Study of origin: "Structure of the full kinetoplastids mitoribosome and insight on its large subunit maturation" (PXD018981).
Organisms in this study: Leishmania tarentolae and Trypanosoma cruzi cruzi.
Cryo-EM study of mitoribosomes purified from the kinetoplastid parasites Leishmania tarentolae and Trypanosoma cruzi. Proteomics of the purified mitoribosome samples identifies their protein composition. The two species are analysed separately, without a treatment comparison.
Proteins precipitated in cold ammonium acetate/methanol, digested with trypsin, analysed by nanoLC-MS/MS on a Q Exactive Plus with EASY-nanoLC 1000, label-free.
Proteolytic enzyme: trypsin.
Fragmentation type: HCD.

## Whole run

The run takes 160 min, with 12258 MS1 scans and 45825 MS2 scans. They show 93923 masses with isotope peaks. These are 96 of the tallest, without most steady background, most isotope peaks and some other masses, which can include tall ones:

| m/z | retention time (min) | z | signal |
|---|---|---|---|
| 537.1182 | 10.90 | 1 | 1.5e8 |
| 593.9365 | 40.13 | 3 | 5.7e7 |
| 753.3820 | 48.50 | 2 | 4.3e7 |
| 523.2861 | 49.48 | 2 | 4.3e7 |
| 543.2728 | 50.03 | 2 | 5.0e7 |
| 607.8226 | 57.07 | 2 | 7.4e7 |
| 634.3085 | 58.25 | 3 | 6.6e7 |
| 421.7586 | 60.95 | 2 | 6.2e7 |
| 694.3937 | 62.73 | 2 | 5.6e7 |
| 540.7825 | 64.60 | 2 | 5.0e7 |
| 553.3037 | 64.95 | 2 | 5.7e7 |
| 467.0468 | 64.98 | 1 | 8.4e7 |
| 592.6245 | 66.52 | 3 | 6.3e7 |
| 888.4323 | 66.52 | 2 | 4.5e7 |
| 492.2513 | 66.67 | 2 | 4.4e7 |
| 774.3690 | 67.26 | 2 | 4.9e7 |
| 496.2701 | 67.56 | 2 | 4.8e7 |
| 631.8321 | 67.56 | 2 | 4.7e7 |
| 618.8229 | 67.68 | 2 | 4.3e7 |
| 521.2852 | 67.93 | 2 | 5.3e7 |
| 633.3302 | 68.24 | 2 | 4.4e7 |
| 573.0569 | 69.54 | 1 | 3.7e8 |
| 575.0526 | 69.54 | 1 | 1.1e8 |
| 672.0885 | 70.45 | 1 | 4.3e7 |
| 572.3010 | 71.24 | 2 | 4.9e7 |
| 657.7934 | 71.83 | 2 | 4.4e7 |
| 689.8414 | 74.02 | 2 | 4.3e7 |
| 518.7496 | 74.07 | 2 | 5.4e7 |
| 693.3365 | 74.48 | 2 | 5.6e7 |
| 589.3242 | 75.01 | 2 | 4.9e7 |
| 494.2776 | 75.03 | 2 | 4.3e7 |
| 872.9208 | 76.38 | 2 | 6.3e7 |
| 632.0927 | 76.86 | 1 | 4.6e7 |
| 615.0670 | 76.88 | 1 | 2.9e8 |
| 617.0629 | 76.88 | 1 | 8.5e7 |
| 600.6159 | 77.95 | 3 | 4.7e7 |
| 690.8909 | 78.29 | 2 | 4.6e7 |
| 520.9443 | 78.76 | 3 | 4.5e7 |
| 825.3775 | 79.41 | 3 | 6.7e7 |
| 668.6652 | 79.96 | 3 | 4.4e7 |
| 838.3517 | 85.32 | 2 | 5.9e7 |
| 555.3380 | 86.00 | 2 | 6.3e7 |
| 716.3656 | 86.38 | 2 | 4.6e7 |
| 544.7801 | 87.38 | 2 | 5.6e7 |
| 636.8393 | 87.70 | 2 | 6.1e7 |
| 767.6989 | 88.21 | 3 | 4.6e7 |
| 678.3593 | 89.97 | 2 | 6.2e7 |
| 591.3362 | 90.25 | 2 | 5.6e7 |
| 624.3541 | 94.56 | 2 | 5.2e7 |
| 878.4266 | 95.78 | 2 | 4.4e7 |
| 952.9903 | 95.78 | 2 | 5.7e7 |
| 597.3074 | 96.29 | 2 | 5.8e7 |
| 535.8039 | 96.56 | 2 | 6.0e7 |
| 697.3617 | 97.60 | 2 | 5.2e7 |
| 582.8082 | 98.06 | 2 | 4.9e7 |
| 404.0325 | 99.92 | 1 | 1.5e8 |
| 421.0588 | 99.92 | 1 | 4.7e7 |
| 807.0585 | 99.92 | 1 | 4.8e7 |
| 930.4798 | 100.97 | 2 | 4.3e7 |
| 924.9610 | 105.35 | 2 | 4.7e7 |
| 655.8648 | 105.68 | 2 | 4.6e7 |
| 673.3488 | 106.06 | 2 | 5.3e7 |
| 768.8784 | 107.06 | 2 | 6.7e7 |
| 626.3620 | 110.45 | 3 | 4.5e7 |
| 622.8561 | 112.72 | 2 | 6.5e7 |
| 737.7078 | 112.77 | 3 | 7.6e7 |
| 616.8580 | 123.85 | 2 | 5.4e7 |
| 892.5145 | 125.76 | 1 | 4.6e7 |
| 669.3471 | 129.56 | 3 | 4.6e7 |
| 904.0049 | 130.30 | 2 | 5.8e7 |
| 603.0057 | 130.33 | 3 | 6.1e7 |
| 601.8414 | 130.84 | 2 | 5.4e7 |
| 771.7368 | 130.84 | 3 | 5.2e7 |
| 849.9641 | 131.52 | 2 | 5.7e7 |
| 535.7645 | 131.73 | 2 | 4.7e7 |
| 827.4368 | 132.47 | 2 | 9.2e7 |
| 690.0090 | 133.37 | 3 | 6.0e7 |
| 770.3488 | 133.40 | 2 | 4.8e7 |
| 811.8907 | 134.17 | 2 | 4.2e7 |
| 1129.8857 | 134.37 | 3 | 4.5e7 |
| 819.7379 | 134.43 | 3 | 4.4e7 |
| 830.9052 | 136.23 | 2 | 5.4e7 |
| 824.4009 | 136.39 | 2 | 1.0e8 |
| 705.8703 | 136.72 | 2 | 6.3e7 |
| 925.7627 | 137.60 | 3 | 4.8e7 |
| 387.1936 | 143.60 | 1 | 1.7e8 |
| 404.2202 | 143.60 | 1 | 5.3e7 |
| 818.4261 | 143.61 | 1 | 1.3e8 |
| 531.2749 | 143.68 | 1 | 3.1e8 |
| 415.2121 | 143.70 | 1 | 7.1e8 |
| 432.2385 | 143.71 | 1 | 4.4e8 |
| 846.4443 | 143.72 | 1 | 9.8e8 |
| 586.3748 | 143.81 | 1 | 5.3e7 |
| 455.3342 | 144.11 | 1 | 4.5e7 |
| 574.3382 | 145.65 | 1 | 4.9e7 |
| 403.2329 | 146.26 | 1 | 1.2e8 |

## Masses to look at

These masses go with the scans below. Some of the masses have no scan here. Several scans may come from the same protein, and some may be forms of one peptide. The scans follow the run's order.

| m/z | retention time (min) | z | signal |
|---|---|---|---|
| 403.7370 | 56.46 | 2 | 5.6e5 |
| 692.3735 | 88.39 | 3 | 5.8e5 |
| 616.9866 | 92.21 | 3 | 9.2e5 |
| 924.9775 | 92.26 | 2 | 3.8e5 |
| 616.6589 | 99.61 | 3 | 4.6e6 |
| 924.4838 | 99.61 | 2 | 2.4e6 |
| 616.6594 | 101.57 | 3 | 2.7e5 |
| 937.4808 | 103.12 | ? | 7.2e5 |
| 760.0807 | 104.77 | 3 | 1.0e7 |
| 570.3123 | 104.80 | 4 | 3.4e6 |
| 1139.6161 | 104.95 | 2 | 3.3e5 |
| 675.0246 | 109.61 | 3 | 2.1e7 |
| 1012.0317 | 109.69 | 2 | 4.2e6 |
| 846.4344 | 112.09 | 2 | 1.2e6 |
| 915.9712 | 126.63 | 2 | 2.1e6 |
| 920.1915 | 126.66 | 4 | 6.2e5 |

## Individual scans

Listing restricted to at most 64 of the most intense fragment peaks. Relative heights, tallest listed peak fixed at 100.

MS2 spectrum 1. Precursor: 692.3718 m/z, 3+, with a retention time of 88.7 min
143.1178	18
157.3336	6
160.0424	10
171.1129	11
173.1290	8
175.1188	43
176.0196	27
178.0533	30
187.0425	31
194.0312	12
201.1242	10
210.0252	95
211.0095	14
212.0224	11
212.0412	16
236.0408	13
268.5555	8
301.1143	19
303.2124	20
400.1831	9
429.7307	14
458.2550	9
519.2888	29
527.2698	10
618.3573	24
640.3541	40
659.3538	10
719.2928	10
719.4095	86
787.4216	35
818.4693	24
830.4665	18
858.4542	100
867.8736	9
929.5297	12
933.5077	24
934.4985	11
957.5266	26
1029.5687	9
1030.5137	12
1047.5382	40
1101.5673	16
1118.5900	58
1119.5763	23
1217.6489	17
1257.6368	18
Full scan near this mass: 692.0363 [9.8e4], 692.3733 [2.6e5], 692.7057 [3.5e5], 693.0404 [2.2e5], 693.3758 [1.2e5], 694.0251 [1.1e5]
Peptide: ARQGNLFAVANDVTVSEKR
Confidence in the match: 0.99
Source protein: Ribosomal protein S8 (LtaPh_1808100, A0A640KDX6)
Peak identities: 175.1188 = y1, 303.2124 = y2, 519.2888 = y4, 618.3573 = y5, 719.4095 = y6, 818.4693 = y7, 933.5077 = y8, 1047.5382 = y9, 1118.5900 = y10, 1217.6489 = y11, 527.2698 = b5, 640.3541 = b6, 787.4216 = b7, 858.4542 = b8, 429.7307 = b8²⁺, 957.5266 = b9, 1257.6368 = b12, 458.2550 = y8-H2O²⁺, 1030.5137 = y9-NH3, 1101.5673 = y10-NH3, 830.4665 = a8, 929.5297 = a9, 143.1178 = AV-CO internal, 171.1129 = AV internal, 173.1290 = VT-CO internal, 201.1242 = VT internal, 301.1143 = AND internal, 400.1831 = VAND internal

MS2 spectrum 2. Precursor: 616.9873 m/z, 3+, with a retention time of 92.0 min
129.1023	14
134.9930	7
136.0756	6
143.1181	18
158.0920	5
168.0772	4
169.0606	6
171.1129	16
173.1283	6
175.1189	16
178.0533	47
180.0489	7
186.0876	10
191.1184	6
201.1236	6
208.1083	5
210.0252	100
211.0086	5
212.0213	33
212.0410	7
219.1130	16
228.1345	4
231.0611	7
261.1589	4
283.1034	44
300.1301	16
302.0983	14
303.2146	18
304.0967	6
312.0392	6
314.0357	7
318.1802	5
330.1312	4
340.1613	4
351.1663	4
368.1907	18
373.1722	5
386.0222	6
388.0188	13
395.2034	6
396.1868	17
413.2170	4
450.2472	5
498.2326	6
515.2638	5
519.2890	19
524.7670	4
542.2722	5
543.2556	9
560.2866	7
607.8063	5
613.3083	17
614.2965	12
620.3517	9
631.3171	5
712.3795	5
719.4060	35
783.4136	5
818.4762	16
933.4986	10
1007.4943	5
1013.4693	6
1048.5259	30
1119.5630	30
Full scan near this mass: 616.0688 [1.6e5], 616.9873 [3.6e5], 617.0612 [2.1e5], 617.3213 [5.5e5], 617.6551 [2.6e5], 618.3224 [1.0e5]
Against scan 1, this peptide measures about 226.15 Da lighter. Recurring here: that scan's y1, y2, y4, y6, y7 and y8.
Peptide: QGNLFAVAN[Deamidated]DVTVSEKR
Confidence in the match: 0.99
Source protein: Ribosomal protein S8 (LtaPh_1808100, A0A640KDX6)
Peak identities: 175.1189 = y1, 303.2146 = y2, 519.2890 = y4, 719.4060 = y6, 818.4762 = y7, 933.4986 = y8, 1048.5259 = y9, 524.7670 = y9²⁺, 1119.5630 = y10, 186.0876 = b2, 300.1301 = b3, 413.2170 = b4, 560.2866 = b5, 631.3171 = b6, 168.0772 = b2-H2O, 169.0606 = b2-NH3, 283.1034 = b3-NH3, 395.2034 = b4-H2O, 396.1868 = b4-NH3, 542.2722 = b5-H2O, 543.2556 = b5-NH3, 613.3083 = b6-H2O, 614.2965 = b6-NH3, 712.3795 = b7-H2O, 783.4136 = b8-H2O, 1013.4693 = b10-H2O, 158.0920 = a2, 143.1181 = AV-CO internal, 171.1129 = AV internal, 173.1283 = VT-CO internal, 191.1184 = FA-CO internal, 201.1236 = VT internal, 219.1130 = FA internal, 228.1345 = NL internal, 231.0611 = N[Deamidated]D internal, 261.1589 = LF internal, 302.0983 = AN[Deamidated]D internal, 318.1802 = FAV internal, 330.1312 = N[Deamidated]DV internal

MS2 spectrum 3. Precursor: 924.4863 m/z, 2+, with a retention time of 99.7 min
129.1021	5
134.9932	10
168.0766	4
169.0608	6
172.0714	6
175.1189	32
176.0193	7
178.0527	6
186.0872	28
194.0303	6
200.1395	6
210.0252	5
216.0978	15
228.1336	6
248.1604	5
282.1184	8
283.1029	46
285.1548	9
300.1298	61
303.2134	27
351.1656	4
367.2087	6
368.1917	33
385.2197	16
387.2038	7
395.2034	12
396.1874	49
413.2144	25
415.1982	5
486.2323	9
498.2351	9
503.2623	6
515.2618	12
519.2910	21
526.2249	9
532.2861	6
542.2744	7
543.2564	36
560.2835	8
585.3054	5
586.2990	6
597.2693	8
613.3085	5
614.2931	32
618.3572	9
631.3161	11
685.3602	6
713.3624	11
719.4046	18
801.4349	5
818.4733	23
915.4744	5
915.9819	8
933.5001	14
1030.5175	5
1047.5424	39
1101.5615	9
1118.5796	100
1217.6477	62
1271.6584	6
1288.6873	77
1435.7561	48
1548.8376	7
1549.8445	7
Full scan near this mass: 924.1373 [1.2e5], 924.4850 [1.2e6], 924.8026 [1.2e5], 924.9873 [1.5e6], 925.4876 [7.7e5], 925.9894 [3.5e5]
Relative to scan 2, this peptide measures about 0.98 Da lighter. Shared peaks include scan 2's b5, b6, y1, y2, y4, y6, y7 and y8. Moved by the same mass: that scan's y9 to 1047.5424, y10 to 1118.5796.
Peptide: QGNLFAVANDVTVSEKR
Confidence in the match: 0.99
Source protein: Ribosomal protein S8 (LtaPh_1808100, A0A640KDX6)
Peak identities: 175.1189 = y1, 303.2134 = y2, 519.2910 = y4, 618.3572 = y5, 719.4046 = y6, 818.4733 = y7, 933.5001 = y8, 1047.5424 = y9, 1118.5796 = y10, 1217.6477 = y11, 1288.6873 = y12, 1435.7561 = y13, 1548.8376 = y14, 186.0872 = b2, 300.1298 = b3, 413.2144 = b4, 560.2835 = b5, 631.3161 = b6, 915.4744 = b9, 1030.5175 = y9-NH3, 1101.5615 = y10-NH3, 1271.6584 = y12-NH3, 168.0766 = b2-H2O, 169.0608 = b2-NH3, 282.1184 = b3-H2O, 283.1029 = b3-NH3, 395.2034 = b4-H2O, 396.1874 = b4-NH3, 542.2744 = b5-H2O, 543.2564 = b5-NH3, 613.3085 = b6-H2O, 614.2931 = b6-NH3, 713.3624 = b7-NH3, 385.2197 = a4, 532.2861 = a5, 172.0714 = GN internal, 200.1395 = NL-CO internal, 228.1336 = NL internal, 285.1548 = GNL internal, 1549.8445 = y14 13C

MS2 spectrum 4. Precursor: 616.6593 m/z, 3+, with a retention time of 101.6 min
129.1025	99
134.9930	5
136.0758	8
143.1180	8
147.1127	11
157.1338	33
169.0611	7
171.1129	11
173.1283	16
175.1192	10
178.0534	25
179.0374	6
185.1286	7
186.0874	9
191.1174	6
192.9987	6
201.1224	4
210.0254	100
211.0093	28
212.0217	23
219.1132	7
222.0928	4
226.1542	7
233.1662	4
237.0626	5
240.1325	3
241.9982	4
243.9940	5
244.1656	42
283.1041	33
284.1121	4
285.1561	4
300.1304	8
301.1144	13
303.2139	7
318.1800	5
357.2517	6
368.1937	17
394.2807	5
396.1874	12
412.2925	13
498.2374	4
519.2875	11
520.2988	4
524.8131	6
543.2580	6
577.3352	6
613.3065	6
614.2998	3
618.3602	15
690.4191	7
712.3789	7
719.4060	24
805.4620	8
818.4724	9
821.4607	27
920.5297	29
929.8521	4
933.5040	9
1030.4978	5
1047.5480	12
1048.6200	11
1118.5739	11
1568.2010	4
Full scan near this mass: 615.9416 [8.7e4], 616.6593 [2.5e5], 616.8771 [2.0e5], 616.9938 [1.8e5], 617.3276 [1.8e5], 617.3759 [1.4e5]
Same neutral mass as scan 3, at another charge, but 2 min later. The peaks in common include that scan's y2, y4, y5, y6, y7, y8, y9 and y10.
Peptide: QGNLFAVANDVTVSEKR
Confidence in the match: 0.99
Source protein: Ribosomal protein S8 (LtaPh_1808100, A0A640KDX6)
Peak identities: 175.1192 = y1, 303.2139 = y2, 519.2875 = y4, 618.3602 = y5, 719.4060 = y6, 818.4724 = y7, 933.5040 = y8, 1047.5480 = y9, 1118.5739 = y10, 186.0874 = b2, 300.1304 = b3, 1030.4978 = b10, 169.0611 = b2-NH3, 283.1041 = b3-NH3, 396.1874 = b4-NH3, 543.2580 = b5-NH3, 613.3065 = b6-H2O, 614.2998 = b6-NH3, 712.3789 = b7-H2O, 285.1561 = GNL internal, 301.1144 = AND internal, 318.1800 = FAV internal
Further peaks fit a co-eluting peptide: AIKVMLGYLPK, 2+, precursor 616.88. Ions: 147.1127 = y1, 185.1286 = b2, 244.1656 = y2, 357.2517 = y3, 412.2925 = b4, 577.3352 = y5, 690.4191 = y6, 821.4607 = y7, 920.5297 = y8, 1048.6200 = y9

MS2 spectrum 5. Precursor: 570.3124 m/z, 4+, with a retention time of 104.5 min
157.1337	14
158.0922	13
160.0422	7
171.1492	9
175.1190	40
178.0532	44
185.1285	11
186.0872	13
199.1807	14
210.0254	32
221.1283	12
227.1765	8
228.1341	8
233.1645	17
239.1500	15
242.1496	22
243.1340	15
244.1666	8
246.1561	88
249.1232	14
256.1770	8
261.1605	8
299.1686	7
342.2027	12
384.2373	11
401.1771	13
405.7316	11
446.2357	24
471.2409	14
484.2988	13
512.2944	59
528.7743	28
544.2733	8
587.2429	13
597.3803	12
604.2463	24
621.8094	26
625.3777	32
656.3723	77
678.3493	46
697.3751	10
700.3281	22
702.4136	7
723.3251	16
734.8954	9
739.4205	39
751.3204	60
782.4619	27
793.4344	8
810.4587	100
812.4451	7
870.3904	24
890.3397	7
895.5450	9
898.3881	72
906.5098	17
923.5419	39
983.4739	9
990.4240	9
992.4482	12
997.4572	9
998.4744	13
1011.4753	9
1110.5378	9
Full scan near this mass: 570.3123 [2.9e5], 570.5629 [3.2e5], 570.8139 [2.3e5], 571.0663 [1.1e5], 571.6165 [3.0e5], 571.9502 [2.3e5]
Peptide: VRQQLNALLADERDPLAEAR
Confidence in the match: 0.99
Source protein: Ribosomal protein S8 (LtaPh_1808100, A0A640KDX6)
Peak identities: 175.1190 = y1, 246.1561 = y2, 446.2357 = y4, 656.3723 = y6, 528.7743 = y9²⁺, 621.8094 = y11²⁺, 678.3493 = y12²⁺, 734.8954 = y13²⁺, 256.1770 = b2, 384.2373 = b3, 512.2944 = b4, 625.3777 = b5, 739.4205 = b6, 810.4587 = b7, 405.7316 = b7²⁺, 923.5419 = b8, 158.0922 = y1-NH3, 239.1500 = b2-NH3, 793.4344 = b7-NH3, 906.5098 = b8-NH3, 484.2988 = a4, 597.3803 = a5, 782.4619 = a7, 895.5450 = a8, 157.1337 = AL-CO internal, 185.1285 = AL internal, 186.0872 = NA internal, 199.1807 = LL-CO internal, 227.1765 = LL internal, 228.1341 = LN internal, 242.1496 = QL internal, 299.1686 = LNA internal, 401.1771 = DER internal

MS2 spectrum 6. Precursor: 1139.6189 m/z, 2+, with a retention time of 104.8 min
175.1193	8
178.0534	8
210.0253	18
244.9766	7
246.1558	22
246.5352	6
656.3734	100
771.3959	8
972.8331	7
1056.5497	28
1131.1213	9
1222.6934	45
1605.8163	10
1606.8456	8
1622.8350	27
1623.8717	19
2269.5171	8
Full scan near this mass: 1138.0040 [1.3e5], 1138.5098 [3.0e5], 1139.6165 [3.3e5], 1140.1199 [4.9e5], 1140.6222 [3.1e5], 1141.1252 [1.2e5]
Same neutral mass as scan 5, at another charge and at about the same time. The peaks in common include scan 5's y1, y2 and y6.
Peptide: VRQQLNALLADERDPLAEAR
Confidence in the match: 0.90
Source protein: Ribosomal protein S8 (LtaPh_1808100, A0A640KDX6)
Peak identities: 175.1193 = y1, 246.1558 = y2, 656.3734 = y6, 771.3959 = y7, 1056.5497 = y9, 1222.6934 = b11, 1605.8163 = b14-NH3

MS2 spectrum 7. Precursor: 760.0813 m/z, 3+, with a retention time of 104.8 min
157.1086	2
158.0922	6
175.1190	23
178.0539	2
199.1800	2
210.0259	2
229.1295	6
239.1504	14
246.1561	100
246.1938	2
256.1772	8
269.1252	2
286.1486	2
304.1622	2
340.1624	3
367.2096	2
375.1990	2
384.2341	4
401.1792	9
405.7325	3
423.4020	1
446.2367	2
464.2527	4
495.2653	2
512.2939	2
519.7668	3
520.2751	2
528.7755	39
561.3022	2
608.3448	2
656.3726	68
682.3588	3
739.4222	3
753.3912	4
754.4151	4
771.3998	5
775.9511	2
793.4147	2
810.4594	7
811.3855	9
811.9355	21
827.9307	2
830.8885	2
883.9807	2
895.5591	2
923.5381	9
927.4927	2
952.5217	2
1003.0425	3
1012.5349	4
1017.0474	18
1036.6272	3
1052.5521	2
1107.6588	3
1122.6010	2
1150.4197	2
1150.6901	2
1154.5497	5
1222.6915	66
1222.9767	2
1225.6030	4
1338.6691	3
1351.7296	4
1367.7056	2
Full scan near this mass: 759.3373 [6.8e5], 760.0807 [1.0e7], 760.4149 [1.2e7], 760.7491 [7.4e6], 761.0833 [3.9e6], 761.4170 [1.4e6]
Same neutral mass as scan 6, in a different charge state and at about the same time. The peaks in common include that scan's b11, y1, y2, y6 and y7.
Peptide: VRQQLNALLADERDPLAEAR
Confidence in the match: 0.99
Source protein: Ribosomal protein S8 (LtaPh_1808100, A0A640KDX6)
Peak identities: 175.1190 = y1, 246.1561 = y2, 375.1990 = y3, 446.2367 = y4, 656.3726 = y6, 771.3998 = y7, 927.4927 = y8, 464.2527 = y8²⁺, 528.7755 = y9²⁺, 883.9807 = y16²⁺, 256.1772 = b2, 384.2341 = b3, 512.2939 = b4, 739.4222 = b6, 810.4594 = b7, 405.7325 = b7²⁺, 923.5381 = b8, 1036.6272 = b9, 1107.6588 = b10, 1222.6915 = b11, 1351.7296 = b12, 754.4151 = b13²⁺, 811.9355 = b14²⁺, 952.5217 = b17²⁺, 1017.0474 = b18²⁺, 1052.5521 = b19²⁺, 157.1086 = y1-H2O, 158.0922 = y1-NH3, 229.1295 = y2-NH3, 753.3912 = y7-H2O, 519.7668 = y9-H2O²⁺, 1154.5497 = y10-NH3, 1338.6691 = y12-NH3, 239.1504 = b2-NH3, 367.2096 = b3-NH3, 495.2653 = b4-NH3, 286.1486 = ER internal, 401.1792 = DER internal

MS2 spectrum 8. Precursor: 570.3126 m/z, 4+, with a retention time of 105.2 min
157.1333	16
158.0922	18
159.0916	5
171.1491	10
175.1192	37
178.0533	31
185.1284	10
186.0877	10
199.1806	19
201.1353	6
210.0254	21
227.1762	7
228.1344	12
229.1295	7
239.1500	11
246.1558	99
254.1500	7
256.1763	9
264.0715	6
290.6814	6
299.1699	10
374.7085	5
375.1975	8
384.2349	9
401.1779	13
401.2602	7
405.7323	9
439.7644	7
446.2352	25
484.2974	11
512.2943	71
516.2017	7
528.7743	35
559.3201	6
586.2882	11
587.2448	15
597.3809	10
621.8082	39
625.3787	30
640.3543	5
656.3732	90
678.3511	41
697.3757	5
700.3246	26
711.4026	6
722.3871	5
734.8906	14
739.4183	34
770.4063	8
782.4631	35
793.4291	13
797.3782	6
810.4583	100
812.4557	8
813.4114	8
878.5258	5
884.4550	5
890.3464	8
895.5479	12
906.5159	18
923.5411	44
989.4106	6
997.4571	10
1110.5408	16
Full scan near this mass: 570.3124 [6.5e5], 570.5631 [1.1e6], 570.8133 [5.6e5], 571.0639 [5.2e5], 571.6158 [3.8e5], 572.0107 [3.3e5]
Same neutral mass as scan 7, at another charge and at about the same time. Shared peaks include that scan's b7²⁺, b8, y1, y2, y3, y4, y6 and y9²⁺.
Peptide: VRQQLNALLADERDPLAEAR
Confidence in the match: 0.99
Source protein: Ribosomal protein S8 (LtaPh_1808100, A0A640KDX6)
Peak identities: 175.1192 = y1, 246.1558 = y2, 375.1975 = y3, 446.2352 = y4, 559.3201 = y5, 656.3732 = y6, 528.7743 = y9²⁺, 586.2882 = y10²⁺, 621.8082 = y11²⁺, 678.3511 = y12²⁺, 734.8906 = y13²⁺, 770.4063 = y14²⁺, 256.1763 = b2, 384.2349 = b3, 512.2943 = b4, 625.3787 = b5, 739.4183 = b6, 810.4583 = b7, 405.7323 = b7²⁺, 923.5411 = b8, 158.0922 = y1-NH3, 229.1295 = y2-NH3, 239.1500 = b2-NH3, 722.3871 = b6-NH3, 793.4291 = b7-NH3, 906.5159 = b8-NH3, 484.2974 = a4, 597.3809 = a5, 782.4631 = a7, 895.5479 = a8, 157.1333 = AL-CO internal, 185.1284 = AL internal, 186.0877 = NA internal, 199.1806 = LL-CO internal, 227.1762 = LL internal, 228.1344 = LN internal, 299.1699 = LNA internal, 401.1779 = DER internal, 516.2017 = DERD internal

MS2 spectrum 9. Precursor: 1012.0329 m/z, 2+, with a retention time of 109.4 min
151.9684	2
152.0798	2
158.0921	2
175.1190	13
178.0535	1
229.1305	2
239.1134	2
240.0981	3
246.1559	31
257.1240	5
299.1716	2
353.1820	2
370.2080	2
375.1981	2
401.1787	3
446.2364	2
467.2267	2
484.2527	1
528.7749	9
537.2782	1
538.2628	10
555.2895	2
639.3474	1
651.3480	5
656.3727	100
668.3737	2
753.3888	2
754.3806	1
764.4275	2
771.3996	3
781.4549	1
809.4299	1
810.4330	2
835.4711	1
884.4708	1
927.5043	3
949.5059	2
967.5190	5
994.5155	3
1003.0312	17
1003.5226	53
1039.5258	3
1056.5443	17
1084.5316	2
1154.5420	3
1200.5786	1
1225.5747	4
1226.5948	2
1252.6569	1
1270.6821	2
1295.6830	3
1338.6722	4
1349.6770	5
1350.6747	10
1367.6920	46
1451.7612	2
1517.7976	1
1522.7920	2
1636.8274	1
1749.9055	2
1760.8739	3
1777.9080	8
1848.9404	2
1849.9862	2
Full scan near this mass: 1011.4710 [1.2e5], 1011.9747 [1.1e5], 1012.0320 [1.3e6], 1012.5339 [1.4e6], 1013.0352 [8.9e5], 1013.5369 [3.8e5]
Against scan 5, this peptide measures about 255.17 Da lighter. The peaks in common include that scan's y1, y2, y4, y6 and y9²⁺. Shifted by that mass: scan 5's b4 to 257.1240 (b2 here), b5 to 370.2080 (b3 here), b6 to 484.2527 (b4 here), b7 to 555.2895 (b5 here), b8 to 668.3737 (b6 here).
Peptide: QQLNALLADERDPLAEAR
Confidence in the match: 0.99
Source protein: Ribosomal protein S8 (LtaPh_1808100, A0A640KDX6)
Peak identities: 175.1190 = y1, 246.1559 = y2, 375.1981 = y3, 446.2364 = y4, 656.3727 = y6, 771.3996 = y7, 927.5043 = y8, 1056.5443 = y9, 528.7749 = y9²⁺, 257.1240 = b2, 370.2080 = b3, 484.2527 = b4, 555.2895 = b5, 668.3737 = b6, 781.4549 = b7, 967.5190 = b9, 1252.6569 = b11, 1367.6920 = b12, 1777.9080 = b16, 1848.9404 = b17, 158.0921 = y1-NH3, 639.3474 = y6-NH3, 753.3888 = y7-H2O, 754.3806 = y7-NH3, 1039.5258 = y9-NH3, 1154.5420 = y10-NH3, 1225.5747 = y11-NH3, 1338.6722 = y12-NH3, 1451.7612 = y13-NH3, 1522.7920 = y14-NH3, 1636.8274 = y15-NH3, 1749.9055 = y16-NH3, 239.1134 = b2-H2O, 240.0981 = b2-NH3, 353.1820 = b3-NH3, 467.2267 = b4-NH3, 537.2782 = b5-H2O, 538.2628 = b5-NH3, 651.3480 = b6-NH3, 764.4275 = b7-NH3, 835.4711 = b8-NH3, 949.5059 = b9-H2O, 1349.6770 = b12-H2O, 1350.6747 = b12-NH3, 1760.8739 = b16-NH3, 229.1305 = a2, 1003.0312 = precursor-H2O²⁺, 1003.5226 = precursor-NH3²⁺, 299.1716 = LNA internal, 401.1787 = DER internal

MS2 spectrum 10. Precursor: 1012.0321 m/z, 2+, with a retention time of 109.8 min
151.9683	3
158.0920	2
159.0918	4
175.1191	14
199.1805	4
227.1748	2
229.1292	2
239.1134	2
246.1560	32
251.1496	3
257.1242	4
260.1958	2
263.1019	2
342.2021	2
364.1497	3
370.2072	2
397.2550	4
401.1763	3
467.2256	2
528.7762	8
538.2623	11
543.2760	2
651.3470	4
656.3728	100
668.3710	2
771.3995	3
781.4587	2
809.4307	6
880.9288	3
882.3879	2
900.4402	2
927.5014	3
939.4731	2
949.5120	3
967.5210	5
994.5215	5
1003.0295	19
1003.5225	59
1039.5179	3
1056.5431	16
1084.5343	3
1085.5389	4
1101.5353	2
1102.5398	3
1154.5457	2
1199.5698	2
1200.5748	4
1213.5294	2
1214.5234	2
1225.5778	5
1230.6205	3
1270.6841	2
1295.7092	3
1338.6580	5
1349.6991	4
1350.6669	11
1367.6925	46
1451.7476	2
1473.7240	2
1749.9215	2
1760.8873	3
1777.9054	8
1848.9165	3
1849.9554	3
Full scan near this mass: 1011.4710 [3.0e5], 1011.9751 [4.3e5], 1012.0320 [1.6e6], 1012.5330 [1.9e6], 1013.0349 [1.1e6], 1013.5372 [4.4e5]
The same precursor as scan 9 and at about the same time. Shared peaks include that scan's b16, y1, y2, y6, y7, y8, y9 and y9²⁺.
Peptide: QQLNALLADERDPLAEAR
Confidence in the match: 0.99
Source protein: Ribosomal protein S8 (LtaPh_1808100, A0A640KDX6)
Peak identities: 175.1191 = y1, 246.1560 = y2, 656.3728 = y6, 771.3995 = y7, 927.5014 = y8, 1056.5431 = y9, 528.7762 = y9²⁺, 257.1242 = b2, 370.2072 = b3, 668.3710 = b6, 781.4587 = b7, 967.5210 = b9, 1367.6925 = b12, 1777.9054 = b16, 158.0920 = y1-NH3, 1039.5179 = y9-NH3, 1154.5457 = y10-NH3, 1225.5778 = y11-NH3, 1338.6580 = y12-NH3, 1451.7476 = y13-NH3, 1749.9215 = y16-NH3, 239.1134 = b2-H2O, 467.2256 = b4-NH3, 538.2623 = b5-NH3, 651.3470 = b6-NH3, 949.5120 = b9-H2O, 1350.6669 = b12-NH3, 1760.8873 = b16-NH3, 229.1292 = a2, 1003.0295 = precursor-H2O²⁺, 1003.5225 = precursor-NH3²⁺, 199.1805 = LL-CO internal, 227.1748 = LL internal, 401.1763 = DER internal
Further peaks fit a co-eluting peptide: FDTWNEKYEPWEHLK, 2+, precursor 1011.47. Ions: 260.1958 = y2, 263.1019 = b2, 364.1497 = b3, 397.2550 = y3, 809.4307 = y6, 1101.5353 = y8

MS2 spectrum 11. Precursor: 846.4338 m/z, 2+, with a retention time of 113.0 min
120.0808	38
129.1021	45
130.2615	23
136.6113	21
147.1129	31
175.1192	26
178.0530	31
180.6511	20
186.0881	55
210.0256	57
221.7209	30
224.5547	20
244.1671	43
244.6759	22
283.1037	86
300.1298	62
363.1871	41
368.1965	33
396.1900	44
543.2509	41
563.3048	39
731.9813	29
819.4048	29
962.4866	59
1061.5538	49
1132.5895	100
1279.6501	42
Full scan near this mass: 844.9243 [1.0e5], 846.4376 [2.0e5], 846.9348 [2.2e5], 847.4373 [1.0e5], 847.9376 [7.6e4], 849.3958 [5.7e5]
Compared with scan 4, the neutral mass is about 156.10 Da lighter. The peaks in common include scan 4's b2 and b3. Shifted by that mass: scan 4's y2 to 147.1129 (y1 here), y4 to 363.1871 (y3 here), y6 to 563.3048 (y5 here), y10 to 962.4866 (y9 here).
Peptide: QGNLFAVANDVTVSEK
Confidence in the match: 0.99
Source protein: Ribosomal protein S8 (LtaPh_1808100, A0A640KDX6)
Peak identities: 147.1129 = y1, 363.1871 = y3, 563.3048 = y5, 962.4866 = y9, 1061.5538 = y10, 1132.5895 = y11, 1279.6501 = y12, 186.0881 = b2, 300.1298 = b3, 129.1021 = y1-H2O, 283.1037 = b3-NH3, 396.1900 = b4-NH3, 543.2509 = b5-NH3, 120.0808 = immonium F

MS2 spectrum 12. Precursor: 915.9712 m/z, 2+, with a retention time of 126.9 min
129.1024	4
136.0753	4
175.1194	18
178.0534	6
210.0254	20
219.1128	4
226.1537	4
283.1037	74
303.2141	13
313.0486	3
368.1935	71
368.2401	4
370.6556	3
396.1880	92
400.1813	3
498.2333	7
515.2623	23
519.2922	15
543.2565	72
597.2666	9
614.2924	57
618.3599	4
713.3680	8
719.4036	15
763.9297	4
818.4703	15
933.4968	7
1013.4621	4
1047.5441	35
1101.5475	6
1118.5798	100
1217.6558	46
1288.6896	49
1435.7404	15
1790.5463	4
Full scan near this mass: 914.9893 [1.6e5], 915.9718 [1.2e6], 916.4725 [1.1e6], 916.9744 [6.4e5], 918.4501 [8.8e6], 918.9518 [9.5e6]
Against scan 4, this peptide measures about 17.03 Da lighter. Shared peaks include scan 4's y2, y4, y5, y6, y7, y8, y9 and y10. Shifted by that mass: that scan's b3 to 283.1037, b10 to 1013.4621.
Peptide: [Gln->pyro-Glu]-QGNLFAVANDVTVSEKR
Confidence in the match: 0.99
Source protein: Ribosomal protein S8 (LtaPh_1808100, A0A640KDX6)
Peak identities: 175.1194 = y1, 303.2141 = y2, 519.2922 = y4, 618.3599 = y5, 719.4036 = y6, 818.4703 = y7, 933.4968 = y8, 1047.5441 = y9, 1118.5798 = y10, 1217.6558 = y11, 1288.6896 = y12, 1435.7404 = y13, 283.1037 = b3, 396.1880 = b4, 543.2565 = b5, 614.2924 = b6, 713.3680 = b7, 1013.4621 = b10, 515.2623 = y9-H2O²⁺, 1101.5475 = y10-NH3, 597.2666 = b6-NH3, 368.1935 = a4, 219.1128 = FA internal, 400.1813 = VAND internal

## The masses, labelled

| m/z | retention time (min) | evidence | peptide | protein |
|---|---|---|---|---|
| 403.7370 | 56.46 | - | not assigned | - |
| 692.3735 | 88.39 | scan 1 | ARQGNLFAVANDVTVSEKR | Ribosomal protein S8 (A0A640KDX6) |
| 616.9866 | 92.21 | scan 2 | QGNLFAVAN[Deamidated]DVTVSEKR | Ribosomal protein S8 (A0A640KDX6) |
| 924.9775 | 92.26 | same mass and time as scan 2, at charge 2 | QGNLFAVAN[Deamidated]DVTVSEKR | Ribosomal protein S8 (A0A640KDX6) |
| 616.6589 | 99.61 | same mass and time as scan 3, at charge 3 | QGNLFAVANDVTVSEKR | Ribosomal protein S8 (A0A640KDX6) |
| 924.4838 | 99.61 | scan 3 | QGNLFAVANDVTVSEKR | Ribosomal protein S8 (A0A640KDX6) |
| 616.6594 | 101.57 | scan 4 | QGNLFAVANDVTVSEKR | Ribosomal protein S8 (A0A640KDX6) |
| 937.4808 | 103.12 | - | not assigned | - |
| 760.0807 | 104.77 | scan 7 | VRQQLNALLADERDPLAEAR | Ribosomal protein S8 (A0A640KDX6) |
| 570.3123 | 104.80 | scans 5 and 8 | VRQQLNALLADERDPLAEAR | Ribosomal protein S8 (A0A640KDX6) |
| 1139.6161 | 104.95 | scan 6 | VRQQLNALLADERDPLAEAR | Ribosomal protein S8 (A0A640KDX6) |
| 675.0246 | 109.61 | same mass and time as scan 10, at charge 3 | QQLNALLADERDPLAEAR | Ribosomal protein S8 (A0A640KDX6) |
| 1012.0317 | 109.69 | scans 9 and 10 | QQLNALLADERDPLAEAR | Ribosomal protein S8 (A0A640KDX6) |
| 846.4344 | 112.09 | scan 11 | QGNLFAVANDVTVSEK | Ribosomal protein S8 (A0A640KDX6) |
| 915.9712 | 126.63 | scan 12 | [Gln->pyro-Glu]-QGNLFAVANDVTVSEKR | Ribosomal protein S8 (A0A640KDX6) |
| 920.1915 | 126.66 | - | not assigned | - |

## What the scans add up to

- Scans 1, 2, 3, 4, 5, 6, 7, 8, 9, 10, 11 and 12: 5 peptides of Ribosomal protein S8 (LtaPh_1808100, A0A640KDX6). These scans cover residues 52-90 of its 305 residues.